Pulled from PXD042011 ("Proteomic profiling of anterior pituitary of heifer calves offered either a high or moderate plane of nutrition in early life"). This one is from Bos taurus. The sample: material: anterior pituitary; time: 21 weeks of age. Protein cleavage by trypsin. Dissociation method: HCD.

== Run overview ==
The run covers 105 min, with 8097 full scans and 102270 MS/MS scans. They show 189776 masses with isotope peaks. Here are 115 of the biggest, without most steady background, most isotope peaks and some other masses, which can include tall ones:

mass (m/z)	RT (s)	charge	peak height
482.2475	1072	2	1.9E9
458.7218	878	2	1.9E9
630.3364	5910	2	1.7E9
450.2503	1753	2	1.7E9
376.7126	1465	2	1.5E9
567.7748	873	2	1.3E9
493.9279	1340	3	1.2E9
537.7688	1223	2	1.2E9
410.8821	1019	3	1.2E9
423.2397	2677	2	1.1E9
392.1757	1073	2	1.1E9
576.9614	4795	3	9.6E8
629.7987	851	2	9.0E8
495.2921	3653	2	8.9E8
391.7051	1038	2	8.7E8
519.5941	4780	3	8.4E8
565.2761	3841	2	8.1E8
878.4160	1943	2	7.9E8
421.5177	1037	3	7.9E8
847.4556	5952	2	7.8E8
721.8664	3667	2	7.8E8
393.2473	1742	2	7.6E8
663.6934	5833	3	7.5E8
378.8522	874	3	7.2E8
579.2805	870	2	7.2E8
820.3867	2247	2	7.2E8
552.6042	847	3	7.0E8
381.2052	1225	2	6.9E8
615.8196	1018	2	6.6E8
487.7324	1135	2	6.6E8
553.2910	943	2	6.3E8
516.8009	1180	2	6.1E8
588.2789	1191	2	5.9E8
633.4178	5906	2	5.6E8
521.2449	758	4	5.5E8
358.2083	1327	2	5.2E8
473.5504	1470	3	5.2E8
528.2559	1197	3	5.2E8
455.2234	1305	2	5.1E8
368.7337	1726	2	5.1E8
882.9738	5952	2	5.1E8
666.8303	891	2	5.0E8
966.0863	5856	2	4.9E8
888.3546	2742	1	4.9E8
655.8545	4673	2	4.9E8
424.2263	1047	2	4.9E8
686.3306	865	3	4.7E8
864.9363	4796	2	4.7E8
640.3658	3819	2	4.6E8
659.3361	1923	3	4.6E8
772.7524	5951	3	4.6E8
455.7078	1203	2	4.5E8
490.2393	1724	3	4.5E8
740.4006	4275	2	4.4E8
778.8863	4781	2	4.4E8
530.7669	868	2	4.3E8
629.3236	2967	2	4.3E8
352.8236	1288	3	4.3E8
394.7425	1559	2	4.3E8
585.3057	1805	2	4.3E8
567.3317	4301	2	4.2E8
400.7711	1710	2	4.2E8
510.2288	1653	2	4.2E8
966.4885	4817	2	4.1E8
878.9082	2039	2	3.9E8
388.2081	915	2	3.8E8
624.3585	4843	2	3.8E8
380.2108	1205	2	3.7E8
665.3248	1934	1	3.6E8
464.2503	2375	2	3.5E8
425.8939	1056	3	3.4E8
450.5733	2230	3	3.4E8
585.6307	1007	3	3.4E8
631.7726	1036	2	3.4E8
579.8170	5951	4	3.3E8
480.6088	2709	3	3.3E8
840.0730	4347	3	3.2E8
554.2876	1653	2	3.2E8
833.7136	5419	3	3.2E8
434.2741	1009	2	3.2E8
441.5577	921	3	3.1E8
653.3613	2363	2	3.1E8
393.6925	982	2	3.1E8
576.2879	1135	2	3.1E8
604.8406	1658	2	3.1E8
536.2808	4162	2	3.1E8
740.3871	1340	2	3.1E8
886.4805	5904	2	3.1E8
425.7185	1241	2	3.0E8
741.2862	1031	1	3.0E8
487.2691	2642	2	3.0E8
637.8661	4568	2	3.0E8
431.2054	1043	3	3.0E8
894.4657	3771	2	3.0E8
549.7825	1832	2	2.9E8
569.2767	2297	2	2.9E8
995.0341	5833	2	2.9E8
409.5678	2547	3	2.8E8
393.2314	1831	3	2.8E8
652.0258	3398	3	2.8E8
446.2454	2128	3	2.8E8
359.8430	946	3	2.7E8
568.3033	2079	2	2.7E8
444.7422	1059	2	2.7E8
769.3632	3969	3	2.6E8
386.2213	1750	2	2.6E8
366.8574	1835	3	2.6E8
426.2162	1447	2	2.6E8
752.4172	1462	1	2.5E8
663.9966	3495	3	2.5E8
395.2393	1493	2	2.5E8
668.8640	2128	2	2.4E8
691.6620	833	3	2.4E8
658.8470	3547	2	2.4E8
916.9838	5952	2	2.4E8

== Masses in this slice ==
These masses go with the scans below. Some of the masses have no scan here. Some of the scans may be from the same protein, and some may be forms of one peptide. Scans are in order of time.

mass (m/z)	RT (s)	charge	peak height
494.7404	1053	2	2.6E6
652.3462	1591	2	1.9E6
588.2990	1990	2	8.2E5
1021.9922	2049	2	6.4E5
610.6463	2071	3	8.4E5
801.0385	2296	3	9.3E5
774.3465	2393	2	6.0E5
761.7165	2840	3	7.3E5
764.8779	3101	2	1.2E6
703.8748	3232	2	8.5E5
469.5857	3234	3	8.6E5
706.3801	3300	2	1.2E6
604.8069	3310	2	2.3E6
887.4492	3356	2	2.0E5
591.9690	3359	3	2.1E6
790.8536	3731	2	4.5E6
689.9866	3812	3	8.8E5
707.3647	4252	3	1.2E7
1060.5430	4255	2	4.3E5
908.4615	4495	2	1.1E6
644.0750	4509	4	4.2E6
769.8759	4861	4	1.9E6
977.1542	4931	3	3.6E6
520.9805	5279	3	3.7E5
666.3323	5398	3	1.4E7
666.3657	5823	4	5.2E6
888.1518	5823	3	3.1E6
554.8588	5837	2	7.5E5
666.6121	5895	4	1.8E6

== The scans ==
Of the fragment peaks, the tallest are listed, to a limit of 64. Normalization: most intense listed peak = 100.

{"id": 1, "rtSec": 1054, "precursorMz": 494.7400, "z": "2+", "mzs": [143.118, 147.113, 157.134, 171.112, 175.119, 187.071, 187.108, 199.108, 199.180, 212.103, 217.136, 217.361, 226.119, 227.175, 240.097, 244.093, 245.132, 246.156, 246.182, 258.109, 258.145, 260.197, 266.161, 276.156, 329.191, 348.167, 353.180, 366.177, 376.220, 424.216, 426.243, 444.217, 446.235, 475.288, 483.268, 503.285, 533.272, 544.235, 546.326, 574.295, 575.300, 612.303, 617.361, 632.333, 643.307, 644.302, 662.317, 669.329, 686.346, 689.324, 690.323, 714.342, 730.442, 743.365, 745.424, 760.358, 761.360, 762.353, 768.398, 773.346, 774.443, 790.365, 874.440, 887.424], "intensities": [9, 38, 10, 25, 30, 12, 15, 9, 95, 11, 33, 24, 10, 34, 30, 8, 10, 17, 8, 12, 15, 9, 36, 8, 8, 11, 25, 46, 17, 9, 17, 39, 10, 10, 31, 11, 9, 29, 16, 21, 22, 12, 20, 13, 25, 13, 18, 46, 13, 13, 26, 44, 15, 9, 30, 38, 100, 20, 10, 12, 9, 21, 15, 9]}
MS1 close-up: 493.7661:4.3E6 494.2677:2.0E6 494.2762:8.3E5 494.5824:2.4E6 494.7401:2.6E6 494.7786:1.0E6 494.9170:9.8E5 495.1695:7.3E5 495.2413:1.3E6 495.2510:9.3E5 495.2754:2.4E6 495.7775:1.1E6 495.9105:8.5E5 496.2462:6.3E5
Fragment ions: {"444.217": "y7++", "147.113": "y1", "171.112": "a2", "790.365": "y6", "662.317": "y5", "258.145": "y2-H2O", "644.302": "y5-H2O", "773.346": "y6-NH3", "533.272": "y4", "199.108": "b2", "887.424": "y7", "276.156": "y2"}
Proposed peptide: TPQEWAEK
Estimated confidence: almost certain
Alternative assignments: n/a
Likely co-fragmented peptide: REEEVAVGEGPGPR [z=3] - y1 175.119, y3 329.191, y4 426.243, y5 483.268, b4 544.235, b5 643.307, y7 669.329, b6 714.342, y8 768.398

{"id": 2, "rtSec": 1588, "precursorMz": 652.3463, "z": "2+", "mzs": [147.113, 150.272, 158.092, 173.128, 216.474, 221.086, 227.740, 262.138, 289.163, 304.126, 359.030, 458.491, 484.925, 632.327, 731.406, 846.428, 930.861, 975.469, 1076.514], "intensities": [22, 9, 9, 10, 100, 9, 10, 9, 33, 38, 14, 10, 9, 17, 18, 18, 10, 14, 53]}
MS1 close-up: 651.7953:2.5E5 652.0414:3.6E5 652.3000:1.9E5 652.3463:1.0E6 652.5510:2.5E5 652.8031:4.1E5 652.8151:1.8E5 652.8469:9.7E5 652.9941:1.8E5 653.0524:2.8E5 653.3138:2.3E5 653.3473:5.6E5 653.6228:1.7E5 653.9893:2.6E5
Fragment ions: {"1076.514": "y9", "289.163": "y2", "846.428": "y7", "731.406": "y6", "975.469": "y8", "158.092": "y1-NH3"}
Proposed peptide: KVTEDLLTDNR
Estimated confidence: almost certain
Alternative assignments: n/a

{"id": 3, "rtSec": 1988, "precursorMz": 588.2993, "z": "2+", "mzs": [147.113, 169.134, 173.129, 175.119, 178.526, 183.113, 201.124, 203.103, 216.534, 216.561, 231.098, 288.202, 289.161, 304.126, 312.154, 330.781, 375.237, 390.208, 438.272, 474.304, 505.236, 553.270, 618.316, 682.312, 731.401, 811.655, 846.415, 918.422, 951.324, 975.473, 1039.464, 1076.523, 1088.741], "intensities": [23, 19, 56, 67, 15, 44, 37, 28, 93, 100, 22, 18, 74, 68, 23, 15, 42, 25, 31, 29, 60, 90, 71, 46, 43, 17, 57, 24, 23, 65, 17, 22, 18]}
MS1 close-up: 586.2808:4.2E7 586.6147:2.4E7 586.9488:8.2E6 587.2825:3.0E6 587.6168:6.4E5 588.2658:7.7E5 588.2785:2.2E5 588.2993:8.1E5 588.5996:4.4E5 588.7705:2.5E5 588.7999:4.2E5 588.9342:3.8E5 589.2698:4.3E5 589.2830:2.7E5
Against scan 2, the neutral mass is about 128.09 Da lighter. Shared peaks include scan 2's y2, y6, y8 and y9.
Fragment ions: {"289.161": "y2", "618.316": "y5", "175.119": "y1", "975.473": "y8", "505.236": "y4", "173.129": "a2", "183.113": "b2-H2O", "731.401": "y6", "201.124": "b2", "203.103": "TE-CO internal", "312.154": "b3-H2O", "231.098": "TE internal", "1076.523": "y9"}
Proposed peptide: VTEDLLTDNR
Estimated confidence: almost certain
Alternative assignments: n/a

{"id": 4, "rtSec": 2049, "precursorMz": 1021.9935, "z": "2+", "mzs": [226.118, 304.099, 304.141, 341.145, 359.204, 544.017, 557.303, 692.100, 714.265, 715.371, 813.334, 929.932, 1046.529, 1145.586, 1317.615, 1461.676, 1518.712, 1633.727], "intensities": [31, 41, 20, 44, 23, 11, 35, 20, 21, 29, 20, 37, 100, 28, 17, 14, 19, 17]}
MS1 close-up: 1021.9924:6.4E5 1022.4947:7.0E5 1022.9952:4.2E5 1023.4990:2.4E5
Fragment ions: {"1046.529": "y10", "341.145": "PQN(deam) internal", "929.932": "y19++", "557.303": "y5", "226.118": "PQ internal", "715.371": "y7", "1145.586": "y11", "359.204": "y3", "1518.712": "y16", "1633.727": "y17", "1461.676": "y15"}
Proposed peptide: LAPQN(deam)GGSGDVPAYGTPTPSR
Estimated confidence: highly likely
Alternative assignments: n/a

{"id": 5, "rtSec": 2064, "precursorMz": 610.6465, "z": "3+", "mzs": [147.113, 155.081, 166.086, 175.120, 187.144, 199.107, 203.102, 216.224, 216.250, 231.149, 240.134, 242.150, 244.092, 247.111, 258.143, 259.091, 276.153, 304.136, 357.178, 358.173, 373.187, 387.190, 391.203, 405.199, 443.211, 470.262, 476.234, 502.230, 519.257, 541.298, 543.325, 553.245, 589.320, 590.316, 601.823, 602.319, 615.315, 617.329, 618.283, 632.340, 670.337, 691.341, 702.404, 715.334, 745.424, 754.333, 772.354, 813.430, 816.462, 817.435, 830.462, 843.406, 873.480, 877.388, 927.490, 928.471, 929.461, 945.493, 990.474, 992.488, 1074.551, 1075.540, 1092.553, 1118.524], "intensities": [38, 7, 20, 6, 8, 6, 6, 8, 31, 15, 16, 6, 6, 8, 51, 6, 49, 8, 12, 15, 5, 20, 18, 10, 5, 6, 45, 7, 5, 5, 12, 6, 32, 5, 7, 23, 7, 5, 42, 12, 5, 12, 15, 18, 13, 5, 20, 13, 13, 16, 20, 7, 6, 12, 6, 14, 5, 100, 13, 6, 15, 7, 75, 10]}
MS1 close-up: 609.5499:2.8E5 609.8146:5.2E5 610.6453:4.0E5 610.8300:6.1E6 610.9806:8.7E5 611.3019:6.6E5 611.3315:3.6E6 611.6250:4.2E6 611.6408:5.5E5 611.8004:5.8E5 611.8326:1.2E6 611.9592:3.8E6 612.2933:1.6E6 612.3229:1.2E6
Fragment ions: {"945.493": "y8", "258.143": "b2", "147.113": "y1", "772.354": "b6", "387.190": "b3", "240.134": "b2-H2O", "817.435": "y7", "928.471": "y8-NH3", "357.178": "INE internal", "927.490": "y8-H2O", "470.262": "INEL internal", "443.211": "b7++", "754.333": "b6-H2O"}
Proposed peptide: EKEEQQLQSNINELK
Estimated confidence: highly likely
Alternative assignments: n/a

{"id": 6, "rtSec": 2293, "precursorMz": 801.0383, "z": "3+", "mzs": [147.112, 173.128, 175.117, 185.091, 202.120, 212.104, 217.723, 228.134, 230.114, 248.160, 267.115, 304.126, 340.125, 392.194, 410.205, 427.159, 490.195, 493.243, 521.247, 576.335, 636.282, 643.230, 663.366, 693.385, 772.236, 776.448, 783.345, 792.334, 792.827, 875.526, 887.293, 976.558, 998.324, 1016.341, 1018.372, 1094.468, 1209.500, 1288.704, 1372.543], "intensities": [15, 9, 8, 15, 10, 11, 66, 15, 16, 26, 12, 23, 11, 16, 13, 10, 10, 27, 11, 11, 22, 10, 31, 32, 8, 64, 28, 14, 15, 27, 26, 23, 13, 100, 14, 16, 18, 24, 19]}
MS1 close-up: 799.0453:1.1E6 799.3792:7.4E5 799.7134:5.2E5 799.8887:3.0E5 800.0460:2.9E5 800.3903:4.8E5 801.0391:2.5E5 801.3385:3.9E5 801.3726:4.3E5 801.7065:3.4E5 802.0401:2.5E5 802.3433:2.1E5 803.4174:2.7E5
Fragment ions: {"1016.341": "b9", "776.448": "y7", "693.385": "y13++", "663.366": "y6", "875.526": "y8", "887.293": "b8", "248.160": "y2", "1288.704": "y12", "976.558": "y9", "230.114": "QT internal", "185.091": "PS internal", "147.112": "y1", "410.205": "PPSQ internal", "998.324": "b9-H2O", "576.335": "y5", "340.125": "b3", "212.104": "QT-H2O internal", "643.230": "b6", "427.159": "b4", "202.120": "QT-CO internal"}
Proposed peptide: DSHSSEEDEPPSQTVLSQTVTK
Estimated confidence: almost certain
Alternative assignments: n/a

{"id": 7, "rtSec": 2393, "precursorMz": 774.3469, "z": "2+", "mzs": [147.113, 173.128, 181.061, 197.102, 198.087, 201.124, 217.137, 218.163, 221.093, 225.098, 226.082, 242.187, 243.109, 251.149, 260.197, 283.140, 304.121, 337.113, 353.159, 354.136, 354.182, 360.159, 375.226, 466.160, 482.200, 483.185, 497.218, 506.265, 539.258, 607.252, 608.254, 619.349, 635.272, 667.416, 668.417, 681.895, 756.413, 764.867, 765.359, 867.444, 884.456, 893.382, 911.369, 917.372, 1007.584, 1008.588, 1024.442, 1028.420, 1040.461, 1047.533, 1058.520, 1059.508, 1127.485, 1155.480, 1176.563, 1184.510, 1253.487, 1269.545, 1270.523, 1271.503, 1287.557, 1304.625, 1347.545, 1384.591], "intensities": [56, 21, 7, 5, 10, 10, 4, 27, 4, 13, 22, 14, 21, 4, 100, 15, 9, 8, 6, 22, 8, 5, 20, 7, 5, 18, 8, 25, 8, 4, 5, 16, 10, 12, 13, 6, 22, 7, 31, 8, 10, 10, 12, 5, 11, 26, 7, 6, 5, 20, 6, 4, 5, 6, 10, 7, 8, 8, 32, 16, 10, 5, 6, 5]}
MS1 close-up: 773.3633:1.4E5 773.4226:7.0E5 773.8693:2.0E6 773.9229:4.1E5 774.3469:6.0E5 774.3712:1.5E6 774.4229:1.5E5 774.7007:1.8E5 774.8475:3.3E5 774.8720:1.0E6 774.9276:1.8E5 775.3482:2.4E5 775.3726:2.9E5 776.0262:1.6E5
Fragment ions: {"147.113": "y1", "173.128": "a2", "201.124": "b2", "893.382": "y8", "1184.510": "y11", "1040.461": "y9", "1127.485": "y10"}
Proposed peptide: SIYGSFSDDDSVQK
Estimated confidence: highly likely
Alternative assignments: n/a

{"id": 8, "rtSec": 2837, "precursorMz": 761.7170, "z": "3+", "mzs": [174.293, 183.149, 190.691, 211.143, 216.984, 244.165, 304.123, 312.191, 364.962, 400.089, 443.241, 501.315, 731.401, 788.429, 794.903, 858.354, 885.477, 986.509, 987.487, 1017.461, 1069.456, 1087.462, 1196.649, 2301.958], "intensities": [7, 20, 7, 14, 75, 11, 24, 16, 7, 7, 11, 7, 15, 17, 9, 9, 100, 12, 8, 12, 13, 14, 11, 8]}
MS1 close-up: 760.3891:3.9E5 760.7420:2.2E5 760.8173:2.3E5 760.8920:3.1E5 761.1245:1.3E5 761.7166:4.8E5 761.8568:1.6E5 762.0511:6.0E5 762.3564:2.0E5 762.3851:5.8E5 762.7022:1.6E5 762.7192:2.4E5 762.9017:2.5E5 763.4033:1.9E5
Fragment ions: {"885.477": "y8", "183.149": "PL-CO internal", "788.429": "y7", "312.191": "TPL internal", "731.401": "y6", "1087.462": "b10", "211.143": "PL internal", "1069.456": "b10-H2O", "986.509": "y9", "1196.649": "y11", "443.241": "y8++", "858.354": "b8", "501.315": "y4"}
Proposed peptide: GTQADHFTQTPLTPGTEVQVR
Estimated confidence: highly likely
Alternative assignments: n/a

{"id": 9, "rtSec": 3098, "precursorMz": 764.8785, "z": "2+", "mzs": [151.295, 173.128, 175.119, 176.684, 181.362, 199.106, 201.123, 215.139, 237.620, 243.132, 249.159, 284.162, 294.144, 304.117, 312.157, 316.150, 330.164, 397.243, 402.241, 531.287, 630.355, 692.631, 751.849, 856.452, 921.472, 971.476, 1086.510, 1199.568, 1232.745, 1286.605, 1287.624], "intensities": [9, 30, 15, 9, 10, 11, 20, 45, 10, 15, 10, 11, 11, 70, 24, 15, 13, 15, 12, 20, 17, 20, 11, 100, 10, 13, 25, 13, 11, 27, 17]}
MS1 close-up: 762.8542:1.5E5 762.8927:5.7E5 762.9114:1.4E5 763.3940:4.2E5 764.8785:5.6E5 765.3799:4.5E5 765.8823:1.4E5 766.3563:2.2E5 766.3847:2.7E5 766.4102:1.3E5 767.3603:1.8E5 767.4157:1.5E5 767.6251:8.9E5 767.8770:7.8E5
Fragment ions: {"856.452": "y7", "215.139": "a2", "173.128": "LS-CO internal", "1286.605": "y11", "1086.510": "y9", "312.157": "b3-H2O", "531.287": "y4", "201.123": "LS internal", "630.355": "y5", "316.150": "SLD internal", "175.119": "y1", "243.132": "b2", "330.164": "b3", "1199.568": "y10", "971.476": "y8", "402.241": "y3"}
Proposed peptide: ELSLDDPEVEQVR
Estimated confidence: almost certain
Alternative assignments: n/a

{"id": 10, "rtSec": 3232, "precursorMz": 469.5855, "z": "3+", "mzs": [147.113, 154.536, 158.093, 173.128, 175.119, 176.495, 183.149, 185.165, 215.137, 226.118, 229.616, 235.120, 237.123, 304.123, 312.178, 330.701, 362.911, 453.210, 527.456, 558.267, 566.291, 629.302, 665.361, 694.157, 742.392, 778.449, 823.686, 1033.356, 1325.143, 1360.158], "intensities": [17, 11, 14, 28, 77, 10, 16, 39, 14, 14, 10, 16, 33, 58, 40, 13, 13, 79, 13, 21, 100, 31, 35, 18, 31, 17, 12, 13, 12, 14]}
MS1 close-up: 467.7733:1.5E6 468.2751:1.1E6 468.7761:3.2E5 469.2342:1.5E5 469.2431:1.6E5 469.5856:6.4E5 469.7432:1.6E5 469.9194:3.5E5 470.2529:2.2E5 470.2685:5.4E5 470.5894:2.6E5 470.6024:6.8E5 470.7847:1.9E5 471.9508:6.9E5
Fragment ions: {"566.291": "y4", "453.210": "y3", "175.119": "y1", "665.361": "y5", "742.392": "b6", "629.302": "b5", "558.267": "b4", "778.449": "y6", "158.093": "b2++"}
Proposed peptide: KWNEALVLYDR
Estimated confidence: almost certain
Alternative assignments: n/a

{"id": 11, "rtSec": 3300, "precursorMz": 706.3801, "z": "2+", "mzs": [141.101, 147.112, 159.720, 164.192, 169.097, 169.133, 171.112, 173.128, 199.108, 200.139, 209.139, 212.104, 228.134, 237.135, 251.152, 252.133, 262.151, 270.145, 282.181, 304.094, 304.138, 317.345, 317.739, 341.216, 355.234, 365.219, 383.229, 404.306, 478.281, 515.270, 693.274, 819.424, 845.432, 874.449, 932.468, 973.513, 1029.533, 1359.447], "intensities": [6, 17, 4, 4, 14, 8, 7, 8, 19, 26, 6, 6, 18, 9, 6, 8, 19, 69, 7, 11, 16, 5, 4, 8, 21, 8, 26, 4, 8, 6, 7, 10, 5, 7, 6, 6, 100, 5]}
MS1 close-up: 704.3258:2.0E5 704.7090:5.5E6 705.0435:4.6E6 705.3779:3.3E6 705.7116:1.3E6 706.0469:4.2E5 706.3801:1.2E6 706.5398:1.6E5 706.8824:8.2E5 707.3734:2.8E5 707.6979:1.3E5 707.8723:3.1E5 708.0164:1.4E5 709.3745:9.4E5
Fragment ions: {"1029.533": "y10", "270.145": "b3", "200.139": "NL-CO internal", "383.229": "b4", "355.234": "a4", "262.151": "y2", "199.108": "b2", "228.134": "NL internal", "169.097": "PA internal", "252.133": "b3-H2O", "365.219": "b4-H2O", "171.112": "a2", "282.181": "PAL internal", "141.101": "PA-CO internal", "515.270": "y10++"}
Proposed peptide: TPALPSAVNLADSR
Estimated confidence: highly likely
Alternative assignments: n/a

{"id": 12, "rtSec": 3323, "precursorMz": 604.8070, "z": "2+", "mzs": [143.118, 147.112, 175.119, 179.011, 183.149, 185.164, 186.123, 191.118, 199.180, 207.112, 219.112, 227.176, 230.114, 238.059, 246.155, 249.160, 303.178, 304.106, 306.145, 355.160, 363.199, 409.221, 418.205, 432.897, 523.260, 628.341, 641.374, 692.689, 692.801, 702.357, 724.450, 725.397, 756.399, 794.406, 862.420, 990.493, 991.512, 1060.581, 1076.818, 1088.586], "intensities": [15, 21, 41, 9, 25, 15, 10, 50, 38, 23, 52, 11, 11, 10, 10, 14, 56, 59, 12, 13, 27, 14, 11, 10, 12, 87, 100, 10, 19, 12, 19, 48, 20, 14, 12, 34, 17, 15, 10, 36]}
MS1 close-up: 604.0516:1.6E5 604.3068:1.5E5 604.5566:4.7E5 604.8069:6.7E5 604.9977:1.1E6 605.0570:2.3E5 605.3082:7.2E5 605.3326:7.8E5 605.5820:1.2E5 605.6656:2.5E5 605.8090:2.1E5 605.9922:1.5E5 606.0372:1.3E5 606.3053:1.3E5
Fragment ions: {"641.374": "y6", "219.112": "b2", "191.118": "a2", "175.119": "y1", "990.493": "y9", "756.399": "y7", "306.145": "b3"}
Proposed peptide: FASFDPQGALR
Estimated confidence: almost certain
Alternative assignments: n/a

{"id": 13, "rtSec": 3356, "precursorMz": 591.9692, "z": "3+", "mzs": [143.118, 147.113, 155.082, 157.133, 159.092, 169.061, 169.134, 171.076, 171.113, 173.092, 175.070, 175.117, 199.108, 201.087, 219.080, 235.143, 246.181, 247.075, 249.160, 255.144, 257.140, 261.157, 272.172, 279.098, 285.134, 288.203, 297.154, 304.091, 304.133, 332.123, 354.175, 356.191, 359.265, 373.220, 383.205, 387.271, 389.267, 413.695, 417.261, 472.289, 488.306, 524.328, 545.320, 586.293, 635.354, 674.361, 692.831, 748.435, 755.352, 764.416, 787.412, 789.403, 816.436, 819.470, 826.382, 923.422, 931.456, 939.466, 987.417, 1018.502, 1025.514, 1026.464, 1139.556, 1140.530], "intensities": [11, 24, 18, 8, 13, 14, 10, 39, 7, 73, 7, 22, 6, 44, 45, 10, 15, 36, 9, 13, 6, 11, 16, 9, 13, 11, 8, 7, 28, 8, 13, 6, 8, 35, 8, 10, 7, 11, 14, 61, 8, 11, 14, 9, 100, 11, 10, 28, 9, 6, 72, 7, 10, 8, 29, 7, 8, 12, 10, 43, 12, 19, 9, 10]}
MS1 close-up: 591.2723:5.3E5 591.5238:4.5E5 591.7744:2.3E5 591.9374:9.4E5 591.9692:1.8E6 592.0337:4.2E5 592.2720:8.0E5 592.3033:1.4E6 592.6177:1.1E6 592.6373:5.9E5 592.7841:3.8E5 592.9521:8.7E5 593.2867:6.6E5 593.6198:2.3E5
Fragment ions: {"635.354": "y5", "173.092": "a2", "787.412": "y13++", "472.289": "y4", "201.087": "b2", "373.220": "y3", "748.435": "y6", "175.117": "y1", "1026.464": "b9", "272.172": "y2", "255.144": "y2-NH3", "159.092": "imm(W)", "674.361": "y11++", "692.831": "b12-NH3++", "755.352": "PEREGW internal", "586.293": "p-NH3+++", "1139.556": "b10", "383.205": "PER internal", "819.470": "y7", "171.113": "TP-CO internal", "199.108": "TP internal", "356.191": "y3-NH3"}
Proposed peptide: AEPEREGWALYVTPR
Estimated confidence: almost certain
Alternative assignments: n/a
Likely co-fragmented peptide: DMLGGNGISDEYHVIR [z=3] - b2 247.075, y2 288.203, y3 387.271, y4 524.328, y6 816.436, y8 1018.502

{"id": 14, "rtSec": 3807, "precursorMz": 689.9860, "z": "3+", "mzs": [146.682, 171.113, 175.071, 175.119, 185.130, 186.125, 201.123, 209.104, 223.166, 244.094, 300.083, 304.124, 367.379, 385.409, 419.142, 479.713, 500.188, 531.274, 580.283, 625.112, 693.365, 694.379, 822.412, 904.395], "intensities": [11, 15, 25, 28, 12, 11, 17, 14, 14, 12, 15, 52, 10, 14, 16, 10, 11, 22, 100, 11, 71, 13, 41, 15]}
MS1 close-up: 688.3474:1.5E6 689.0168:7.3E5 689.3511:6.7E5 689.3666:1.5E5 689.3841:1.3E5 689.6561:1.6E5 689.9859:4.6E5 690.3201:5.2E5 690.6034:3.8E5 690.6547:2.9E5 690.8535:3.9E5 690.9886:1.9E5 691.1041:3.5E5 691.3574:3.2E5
Fragment ions: {"580.283": "y5", "693.365": "y6", "822.412": "y7", "175.119": "y1", "175.071": "a2", "201.123": "TV internal", "419.142": "b4", "300.083": "b3-H2O", "904.395": "b8", "244.094": "DQ internal"}
Proposed peptide: DSDTVKEEVDQELSNGFR
Estimated confidence: highly likely
Alternative assignments: n/a

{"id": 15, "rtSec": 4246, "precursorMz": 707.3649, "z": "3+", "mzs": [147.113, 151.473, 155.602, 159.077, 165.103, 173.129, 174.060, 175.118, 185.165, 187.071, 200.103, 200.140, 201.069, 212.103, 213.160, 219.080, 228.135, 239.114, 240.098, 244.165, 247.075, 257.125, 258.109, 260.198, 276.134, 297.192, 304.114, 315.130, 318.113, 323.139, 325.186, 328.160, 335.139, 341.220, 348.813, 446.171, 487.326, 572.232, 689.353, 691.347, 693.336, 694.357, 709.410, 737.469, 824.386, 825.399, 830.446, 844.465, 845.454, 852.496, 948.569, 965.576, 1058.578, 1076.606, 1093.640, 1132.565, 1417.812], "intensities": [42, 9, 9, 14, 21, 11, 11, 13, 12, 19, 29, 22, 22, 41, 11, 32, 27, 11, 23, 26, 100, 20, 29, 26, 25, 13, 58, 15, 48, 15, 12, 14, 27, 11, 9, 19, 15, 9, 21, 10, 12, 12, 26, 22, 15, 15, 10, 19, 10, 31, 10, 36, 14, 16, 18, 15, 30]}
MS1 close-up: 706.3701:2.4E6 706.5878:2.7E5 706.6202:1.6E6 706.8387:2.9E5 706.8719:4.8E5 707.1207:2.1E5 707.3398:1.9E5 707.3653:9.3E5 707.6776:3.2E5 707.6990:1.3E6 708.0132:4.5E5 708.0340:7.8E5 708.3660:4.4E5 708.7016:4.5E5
Fragment ions: {"247.075": "b2", "318.113": "b3", "147.113": "y1", "212.103": "PN internal", "965.576": "y8", "219.080": "a2", "852.496": "y7", "1417.812": "y12", "258.109": "QE internal", "200.103": "AQ internal", "228.135": "NI internal", "244.165": "y4++", "260.198": "y2", "709.410": "y12++", "240.098": "QE-H2O internal", "737.469": "y6", "200.140": "NI-CO internal", "257.125": "QQ internal", "446.171": "b4", "187.071": "DA internal", "1093.640": "y9", "1076.606": "y9-NH3", "487.326": "y4", "315.130": "DAQ internal", "159.077": "DA-CO internal", "328.160": "AQQ internal", "325.186": "PNI internal", "341.220": "LNL internal"}
Proposed peptide: MDAQQEPNIQLDHLNLLK
Estimated confidence: almost certain
Alternative assignments: n/a

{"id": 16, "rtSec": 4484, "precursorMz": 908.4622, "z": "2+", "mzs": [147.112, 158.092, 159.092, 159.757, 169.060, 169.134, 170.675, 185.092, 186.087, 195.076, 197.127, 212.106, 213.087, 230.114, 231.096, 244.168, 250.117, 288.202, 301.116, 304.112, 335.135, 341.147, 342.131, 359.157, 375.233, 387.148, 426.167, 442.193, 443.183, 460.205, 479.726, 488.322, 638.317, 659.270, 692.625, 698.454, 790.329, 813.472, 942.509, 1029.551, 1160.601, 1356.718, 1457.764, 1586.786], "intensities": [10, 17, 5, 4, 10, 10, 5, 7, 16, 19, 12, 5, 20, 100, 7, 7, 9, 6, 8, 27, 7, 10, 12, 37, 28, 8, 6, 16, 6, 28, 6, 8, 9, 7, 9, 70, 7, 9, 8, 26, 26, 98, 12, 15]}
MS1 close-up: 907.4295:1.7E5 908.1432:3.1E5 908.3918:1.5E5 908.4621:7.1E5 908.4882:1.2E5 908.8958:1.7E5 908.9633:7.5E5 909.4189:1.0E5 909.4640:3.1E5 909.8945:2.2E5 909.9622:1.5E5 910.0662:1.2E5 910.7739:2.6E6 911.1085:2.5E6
Fragment ions: {"230.114": "b2", "1356.718": "y12", "698.454": "y6", "359.157": "b3", "460.205": "b4", "375.233": "y3", "1160.601": "y10", "1029.551": "y9", "213.087": "b2-NH3", "158.092": "y1-NH3", "442.193": "b4-H2O", "1586.786": "y14", "197.127": "PV internal", "1457.764": "y13", "342.131": "b3-NH3", "169.134": "PV-CO internal", "341.147": "b3-H2O", "813.472": "y7", "638.317": "b6-H2O", "942.509": "y8", "488.322": "y4", "659.270": "PVMSED internal", "231.096": "ET internal", "288.202": "y2", "443.183": "b4-NH3", "212.106": "b2-H2O"}
Proposed peptide: TQETPVMSEDPLISLR
Estimated confidence: almost certain
Alternative assignments: n/a

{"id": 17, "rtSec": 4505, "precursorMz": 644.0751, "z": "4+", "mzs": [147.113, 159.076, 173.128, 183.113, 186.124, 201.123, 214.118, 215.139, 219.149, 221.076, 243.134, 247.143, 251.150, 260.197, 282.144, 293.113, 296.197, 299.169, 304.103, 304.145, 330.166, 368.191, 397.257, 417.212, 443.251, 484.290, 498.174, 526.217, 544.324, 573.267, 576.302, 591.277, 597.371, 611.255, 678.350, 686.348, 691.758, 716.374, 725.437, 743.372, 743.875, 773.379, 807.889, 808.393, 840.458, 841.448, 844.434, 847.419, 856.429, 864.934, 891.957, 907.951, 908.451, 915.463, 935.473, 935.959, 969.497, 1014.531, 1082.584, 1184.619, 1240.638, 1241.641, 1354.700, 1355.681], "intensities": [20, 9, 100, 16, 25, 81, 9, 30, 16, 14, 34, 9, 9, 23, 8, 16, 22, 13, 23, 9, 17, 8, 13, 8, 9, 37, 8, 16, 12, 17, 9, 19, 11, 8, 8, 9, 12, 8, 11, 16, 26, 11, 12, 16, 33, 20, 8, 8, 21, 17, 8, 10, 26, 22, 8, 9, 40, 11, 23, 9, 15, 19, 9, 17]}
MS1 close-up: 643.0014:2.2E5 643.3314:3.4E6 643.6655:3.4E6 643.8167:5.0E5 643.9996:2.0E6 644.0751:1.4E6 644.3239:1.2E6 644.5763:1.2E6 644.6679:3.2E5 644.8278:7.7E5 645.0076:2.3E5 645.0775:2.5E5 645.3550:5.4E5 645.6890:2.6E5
Fragment ions: {"260.197": "y2", "915.463": "y8", "856.429": "y15++", "147.113": "y1", "591.277": "b5", "330.166": "ELS internal", "573.267": "b5-H2O", "299.169": "b3", "544.324": "y4", "773.379": "b7-H2O", "1014.531": "y9", "576.302": "y10++", "686.348": "b6-H2O", "844.434": "y7", "847.419": "y15-H2O++", "891.957": "y16++", "716.374": "y6", "282.144": "y7+++", "935.473": "y17++"}
Proposed peptide: QGLYELSAGNFELHVAQGDHFIK
Estimated confidence: almost certain
Alternative assignments: n/a

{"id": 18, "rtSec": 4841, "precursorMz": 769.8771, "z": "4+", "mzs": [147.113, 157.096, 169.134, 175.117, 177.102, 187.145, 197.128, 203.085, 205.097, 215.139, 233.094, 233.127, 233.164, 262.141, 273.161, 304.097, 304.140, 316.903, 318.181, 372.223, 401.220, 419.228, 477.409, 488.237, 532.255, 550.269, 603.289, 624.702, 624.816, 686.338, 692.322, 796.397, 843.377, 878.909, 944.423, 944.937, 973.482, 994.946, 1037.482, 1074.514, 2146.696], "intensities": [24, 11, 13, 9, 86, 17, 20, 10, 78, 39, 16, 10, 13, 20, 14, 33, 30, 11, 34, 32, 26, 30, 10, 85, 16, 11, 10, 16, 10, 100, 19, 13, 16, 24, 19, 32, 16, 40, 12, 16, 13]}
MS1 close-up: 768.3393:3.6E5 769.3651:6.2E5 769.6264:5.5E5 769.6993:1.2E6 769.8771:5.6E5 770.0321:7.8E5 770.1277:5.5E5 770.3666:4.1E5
Fragment ions: no assignments
Proposed peptide: no confident match
Part of the spectrum fits: GFITMALNSC(cam)HTSSLPTPEDK [z=3] - y1 147.113, b2 205.097, y2 262.141, b3 318.181, b4 419.228, y4 488.237, b5 550.269, y6 686.338, y9 973.482

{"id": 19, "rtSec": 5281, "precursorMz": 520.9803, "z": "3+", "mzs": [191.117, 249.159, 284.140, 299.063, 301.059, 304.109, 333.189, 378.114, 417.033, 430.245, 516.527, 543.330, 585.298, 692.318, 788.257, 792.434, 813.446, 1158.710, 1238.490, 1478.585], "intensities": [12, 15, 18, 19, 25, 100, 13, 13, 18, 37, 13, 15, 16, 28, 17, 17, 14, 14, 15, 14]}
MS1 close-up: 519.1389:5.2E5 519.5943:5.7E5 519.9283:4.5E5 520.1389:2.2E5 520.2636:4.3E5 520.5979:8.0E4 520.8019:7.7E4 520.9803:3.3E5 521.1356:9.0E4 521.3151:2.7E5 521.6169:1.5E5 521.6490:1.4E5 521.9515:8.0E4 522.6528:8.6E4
Fragment ions: {"430.245": "y3", "792.434": "b8", "543.330": "y4", "333.189": "y2"}
Proposed peptide: VGHIGTLNLIIPWK
Estimated confidence: highly likely
Alternative assignments: n/a

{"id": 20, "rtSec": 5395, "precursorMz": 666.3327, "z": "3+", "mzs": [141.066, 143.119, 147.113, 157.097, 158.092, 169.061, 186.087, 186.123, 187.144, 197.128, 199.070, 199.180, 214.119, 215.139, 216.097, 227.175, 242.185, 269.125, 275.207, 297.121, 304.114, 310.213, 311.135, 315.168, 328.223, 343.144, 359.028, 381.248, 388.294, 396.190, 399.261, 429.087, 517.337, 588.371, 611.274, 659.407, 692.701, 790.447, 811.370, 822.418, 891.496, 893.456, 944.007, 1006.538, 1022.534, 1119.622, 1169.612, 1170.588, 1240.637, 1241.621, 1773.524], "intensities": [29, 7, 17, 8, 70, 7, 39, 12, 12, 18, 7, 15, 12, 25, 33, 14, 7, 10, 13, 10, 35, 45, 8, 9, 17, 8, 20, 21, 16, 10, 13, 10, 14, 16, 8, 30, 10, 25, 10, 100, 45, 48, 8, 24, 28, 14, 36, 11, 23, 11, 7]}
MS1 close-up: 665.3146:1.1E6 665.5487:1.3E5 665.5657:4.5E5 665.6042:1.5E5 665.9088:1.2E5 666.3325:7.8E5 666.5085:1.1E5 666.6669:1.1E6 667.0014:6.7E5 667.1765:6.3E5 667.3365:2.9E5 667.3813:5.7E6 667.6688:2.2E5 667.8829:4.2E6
Fragment ions: {"158.092": "a2", "891.496": "y8", "186.087": "b2", "1169.612": "y10", "659.407": "y6", "1022.534": "y9", "790.447": "y7", "1240.637": "y11", "147.113": "y1", "388.294": "y3", "588.371": "y5", "517.337": "y4", "275.207": "y2", "269.125": "b3-H2O", "315.168": "TNV internal", "611.274": "b6-H2O", "169.061": "b2-NH3"}
Proposed peptide: NATNVEQAFMTMAAEIKK
Estimated confidence: almost certain
Alternative assignments: n/a

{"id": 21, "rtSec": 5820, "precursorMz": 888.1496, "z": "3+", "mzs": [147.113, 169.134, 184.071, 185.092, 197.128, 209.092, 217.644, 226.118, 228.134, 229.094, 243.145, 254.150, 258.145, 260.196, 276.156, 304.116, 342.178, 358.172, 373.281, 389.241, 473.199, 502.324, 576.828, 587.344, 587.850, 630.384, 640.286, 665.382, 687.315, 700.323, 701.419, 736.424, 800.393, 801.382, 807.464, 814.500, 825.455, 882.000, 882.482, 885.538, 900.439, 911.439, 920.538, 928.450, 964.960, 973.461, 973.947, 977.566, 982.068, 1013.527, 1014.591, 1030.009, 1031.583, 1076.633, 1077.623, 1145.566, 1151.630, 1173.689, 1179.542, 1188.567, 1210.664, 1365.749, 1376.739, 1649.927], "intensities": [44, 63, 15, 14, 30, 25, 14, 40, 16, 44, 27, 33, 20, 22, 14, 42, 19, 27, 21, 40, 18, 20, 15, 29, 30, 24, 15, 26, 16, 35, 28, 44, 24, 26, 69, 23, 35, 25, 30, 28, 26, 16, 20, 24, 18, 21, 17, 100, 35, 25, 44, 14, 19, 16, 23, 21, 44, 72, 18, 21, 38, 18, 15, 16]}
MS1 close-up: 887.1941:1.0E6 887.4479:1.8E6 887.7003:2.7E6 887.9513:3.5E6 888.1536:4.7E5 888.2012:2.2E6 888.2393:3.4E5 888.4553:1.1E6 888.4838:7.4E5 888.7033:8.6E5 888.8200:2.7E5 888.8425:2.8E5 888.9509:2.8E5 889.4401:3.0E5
Fragment ions: {"1151.630": "y11", "1014.591": "y10", "147.113": "y1", "226.118": "b2-NH3", "1210.664": "y24++", "982.068": "y20++", "825.455": "y17++", "700.323": "b6", "882.482": "p-NH3+++", "701.419": "y7", "885.538": "y9", "243.145": "b2", "358.172": "b3", "801.382": "b7", "900.439": "b8", "882.000": "y18++", "1013.527": "b9", "630.384": "y6", "814.500": "y8", "260.196": "y2", "373.281": "y3", "1145.566": "b23++", "258.145": "GVT internal", "1031.583": "y21++", "1365.749": "y13", "473.199": "b4", "1649.927": "y17", "228.134": "QV internal"}
Proposed peptide: NKDDQVTVIGAGVTLHEALAAADLLK
Estimated confidence: almost certain
Alternative assignments: n/a
Likely co-fragmented peptide: ESGYLHIQSTKPDTVGC(cam)ALNDSPVGLAAYILEK [z=4] - y2 276.156, y3 389.241, y4 502.324, y5 665.382, y6 736.424, b7 800.393, y7 807.464, y8 920.538, b8 928.450, y9 977.566, y10 1076.633, y11 1173.689

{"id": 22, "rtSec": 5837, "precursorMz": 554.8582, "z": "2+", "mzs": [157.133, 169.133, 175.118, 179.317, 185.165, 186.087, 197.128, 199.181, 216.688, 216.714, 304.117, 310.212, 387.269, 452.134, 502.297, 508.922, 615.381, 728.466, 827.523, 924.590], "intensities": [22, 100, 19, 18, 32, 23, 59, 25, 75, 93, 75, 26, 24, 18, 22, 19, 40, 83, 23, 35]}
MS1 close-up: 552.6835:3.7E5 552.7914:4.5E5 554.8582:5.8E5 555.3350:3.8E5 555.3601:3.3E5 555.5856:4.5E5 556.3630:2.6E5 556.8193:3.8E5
Fragment ions: {"728.466": "y6", "615.381": "y5", "924.590": "y8", "310.212": "IPV internal", "387.269": "y3", "827.523": "y7", "502.297": "y4", "157.133": "a2", "175.118": "y1"}
Proposed peptide: AIPVLLDVLR
Estimated confidence: almost certain
Alternative assignments: n/a

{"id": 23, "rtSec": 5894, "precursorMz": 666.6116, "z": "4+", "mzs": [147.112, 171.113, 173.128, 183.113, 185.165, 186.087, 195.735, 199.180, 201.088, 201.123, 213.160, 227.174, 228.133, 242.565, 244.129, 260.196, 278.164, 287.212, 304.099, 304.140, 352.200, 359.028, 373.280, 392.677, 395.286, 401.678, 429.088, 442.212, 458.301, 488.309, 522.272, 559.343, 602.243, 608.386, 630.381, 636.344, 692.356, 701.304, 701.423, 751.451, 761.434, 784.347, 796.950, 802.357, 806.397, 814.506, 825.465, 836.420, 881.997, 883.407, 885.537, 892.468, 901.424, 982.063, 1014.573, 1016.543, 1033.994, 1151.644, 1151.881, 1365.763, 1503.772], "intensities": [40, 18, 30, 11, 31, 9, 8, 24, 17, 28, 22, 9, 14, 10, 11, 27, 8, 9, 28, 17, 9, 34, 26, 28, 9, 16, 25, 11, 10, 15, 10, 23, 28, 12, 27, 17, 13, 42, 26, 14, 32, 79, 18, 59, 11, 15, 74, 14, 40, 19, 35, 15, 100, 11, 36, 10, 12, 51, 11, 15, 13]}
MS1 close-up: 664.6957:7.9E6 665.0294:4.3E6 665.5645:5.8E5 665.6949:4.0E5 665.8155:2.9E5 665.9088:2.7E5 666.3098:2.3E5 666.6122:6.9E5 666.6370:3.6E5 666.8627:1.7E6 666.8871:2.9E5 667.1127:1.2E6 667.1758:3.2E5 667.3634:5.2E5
Compared with scan 21, the neutral mass is about 0.99 Da heavier. Shared peaks include scan 21's y8, y9, y10, y11, y13, y17++, y18++ and y20++. Shifted by that mass: scan 21's b2 to 244.129, b6 to 701.304, b7 to 802.357, b8 to 901.424.
Fragment ions: {"901.424": "b8", "784.347": "b7-H2O", "825.465": "y17++", "802.357": "b7", "1151.644": "y11", "701.304": "b6", "147.112": "y1", "881.997": "y18++", "1014.573": "y10", "885.537": "y9", "761.434": "y15++", "185.165": "VI-CO internal", "173.128": "VT-CO internal", "602.243": "b5", "201.123": "VT internal", "392.677": "b7-H2O++", "260.196": "y2", "630.381": "y6", "373.280": "y3", "701.423": "y7", "199.180": "LL-CO internal", "559.343": "y5", "213.160": "VI internal", "883.407": "b8-H2O", "796.950": "y16++", "171.113": "IG internal", "201.088": "EA internal", "401.678": "b7++", "1365.763": "y13", "814.506": "y8", "488.309": "y4", "228.133": "QV internal", "183.113": "VT-H2O internal", "442.212": "b8-H2O++", "982.063": "y20++", "244.129": "b2", "186.087": "GAG internal", "227.174": "LL internal"}
Proposed peptide: N(deam)KDDQVTVIGAGVTLHEALAAADLLK
Estimated confidence: highly likely
Alternative assignments: n/a

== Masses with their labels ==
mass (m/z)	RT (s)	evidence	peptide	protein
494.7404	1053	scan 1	TPQEWAEK	TOR1AIP1
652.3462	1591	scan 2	KVTEDLLTDNR	SRP68
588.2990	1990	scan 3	VTEDLLTDNR	SRP68
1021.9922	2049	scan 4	LAPQN(deam)GGSGDVPAYGTPTPSR	TOR1AIP1
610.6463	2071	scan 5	EKEEQQLQSNINELK	EEA1
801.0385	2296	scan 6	DSHSSEEDEPPSQTVLSQTVTK	TOR1AIP1
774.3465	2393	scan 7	SIYGSFSDDDSVQK	TOR1AIP1
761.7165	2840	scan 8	GTQADHFTQTPLTPGTEVQVR	AARSD1
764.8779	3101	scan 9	ELSLDDPEVEQVR	AARSD1
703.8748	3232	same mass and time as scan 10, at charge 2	KWNEALVLYDR	SRP68
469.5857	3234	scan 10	KWNEALVLYDR	SRP68
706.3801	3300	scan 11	TPALPSAVNLADSR	SRRM2
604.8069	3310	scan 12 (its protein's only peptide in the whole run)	FASFDPQGALR	a variant or close relative of MHC LA DQA alpha-5 (rests on one peptide)
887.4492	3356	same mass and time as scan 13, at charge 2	AEPEREGWALYVTPR	TOR1AIP1
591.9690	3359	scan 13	AEPEREGWALYVTPR	TOR1AIP1
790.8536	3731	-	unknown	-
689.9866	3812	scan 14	DSDTVKEEVDQELSNGFR	TOR1AIP1
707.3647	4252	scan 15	MDAQQEPNIQLDHLNLLK	NUCB1
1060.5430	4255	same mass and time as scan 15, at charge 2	MDAQQEPNIQLDHLNLLK	NUCB1
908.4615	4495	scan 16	TQETPVMSEDPLISLR	TOR1AIP1
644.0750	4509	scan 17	QGLYELSAGNFELHVAQGDHFIK	TXNDC5
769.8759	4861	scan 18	unknown	-
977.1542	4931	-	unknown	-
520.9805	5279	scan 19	VGHIGTLNLIIPWK	VPS13A
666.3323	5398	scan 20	NATNVEQAFMTMAAEIKK	RAB1B
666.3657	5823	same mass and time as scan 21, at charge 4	NKDDQVTVIGAGVTLHEALAAADLLK	TKT
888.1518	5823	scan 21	NKDDQVTVIGAGVTLHEALAAADLLK	TKT
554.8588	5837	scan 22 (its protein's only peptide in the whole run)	AIPVLLDVLR	DOHH (rests on one peptide)
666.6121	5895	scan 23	N(deam)KDDQVTVIGAGVTLHEALAAADLLK	TKT

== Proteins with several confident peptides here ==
- Scans 1, 4, 6, 7, 13, 14 and 16: 7 peptides of Torsin-1A-interacting protein 1 (TOR1AIP1, F1N4E5). These scans cover residues 8-22, 32-52, 155-176, 182-197, 288-295, 312-325 and 470-487 of its 600 residues.
- Scans 2, 3 and 10: 3 peptides of Signal recognition particle subunit SRP68 (SRP68, A0A3Q1LNK7). These scans cover residues 112-122 and 478-488 of its 626 residues.
- Scans 8 and 9: 2 peptides of Alanyl-tRNA editing protein Aarsd1 (AARSD1, Q32LK1). These scans cover residues 76-96 and 172-184 of its 444 residues.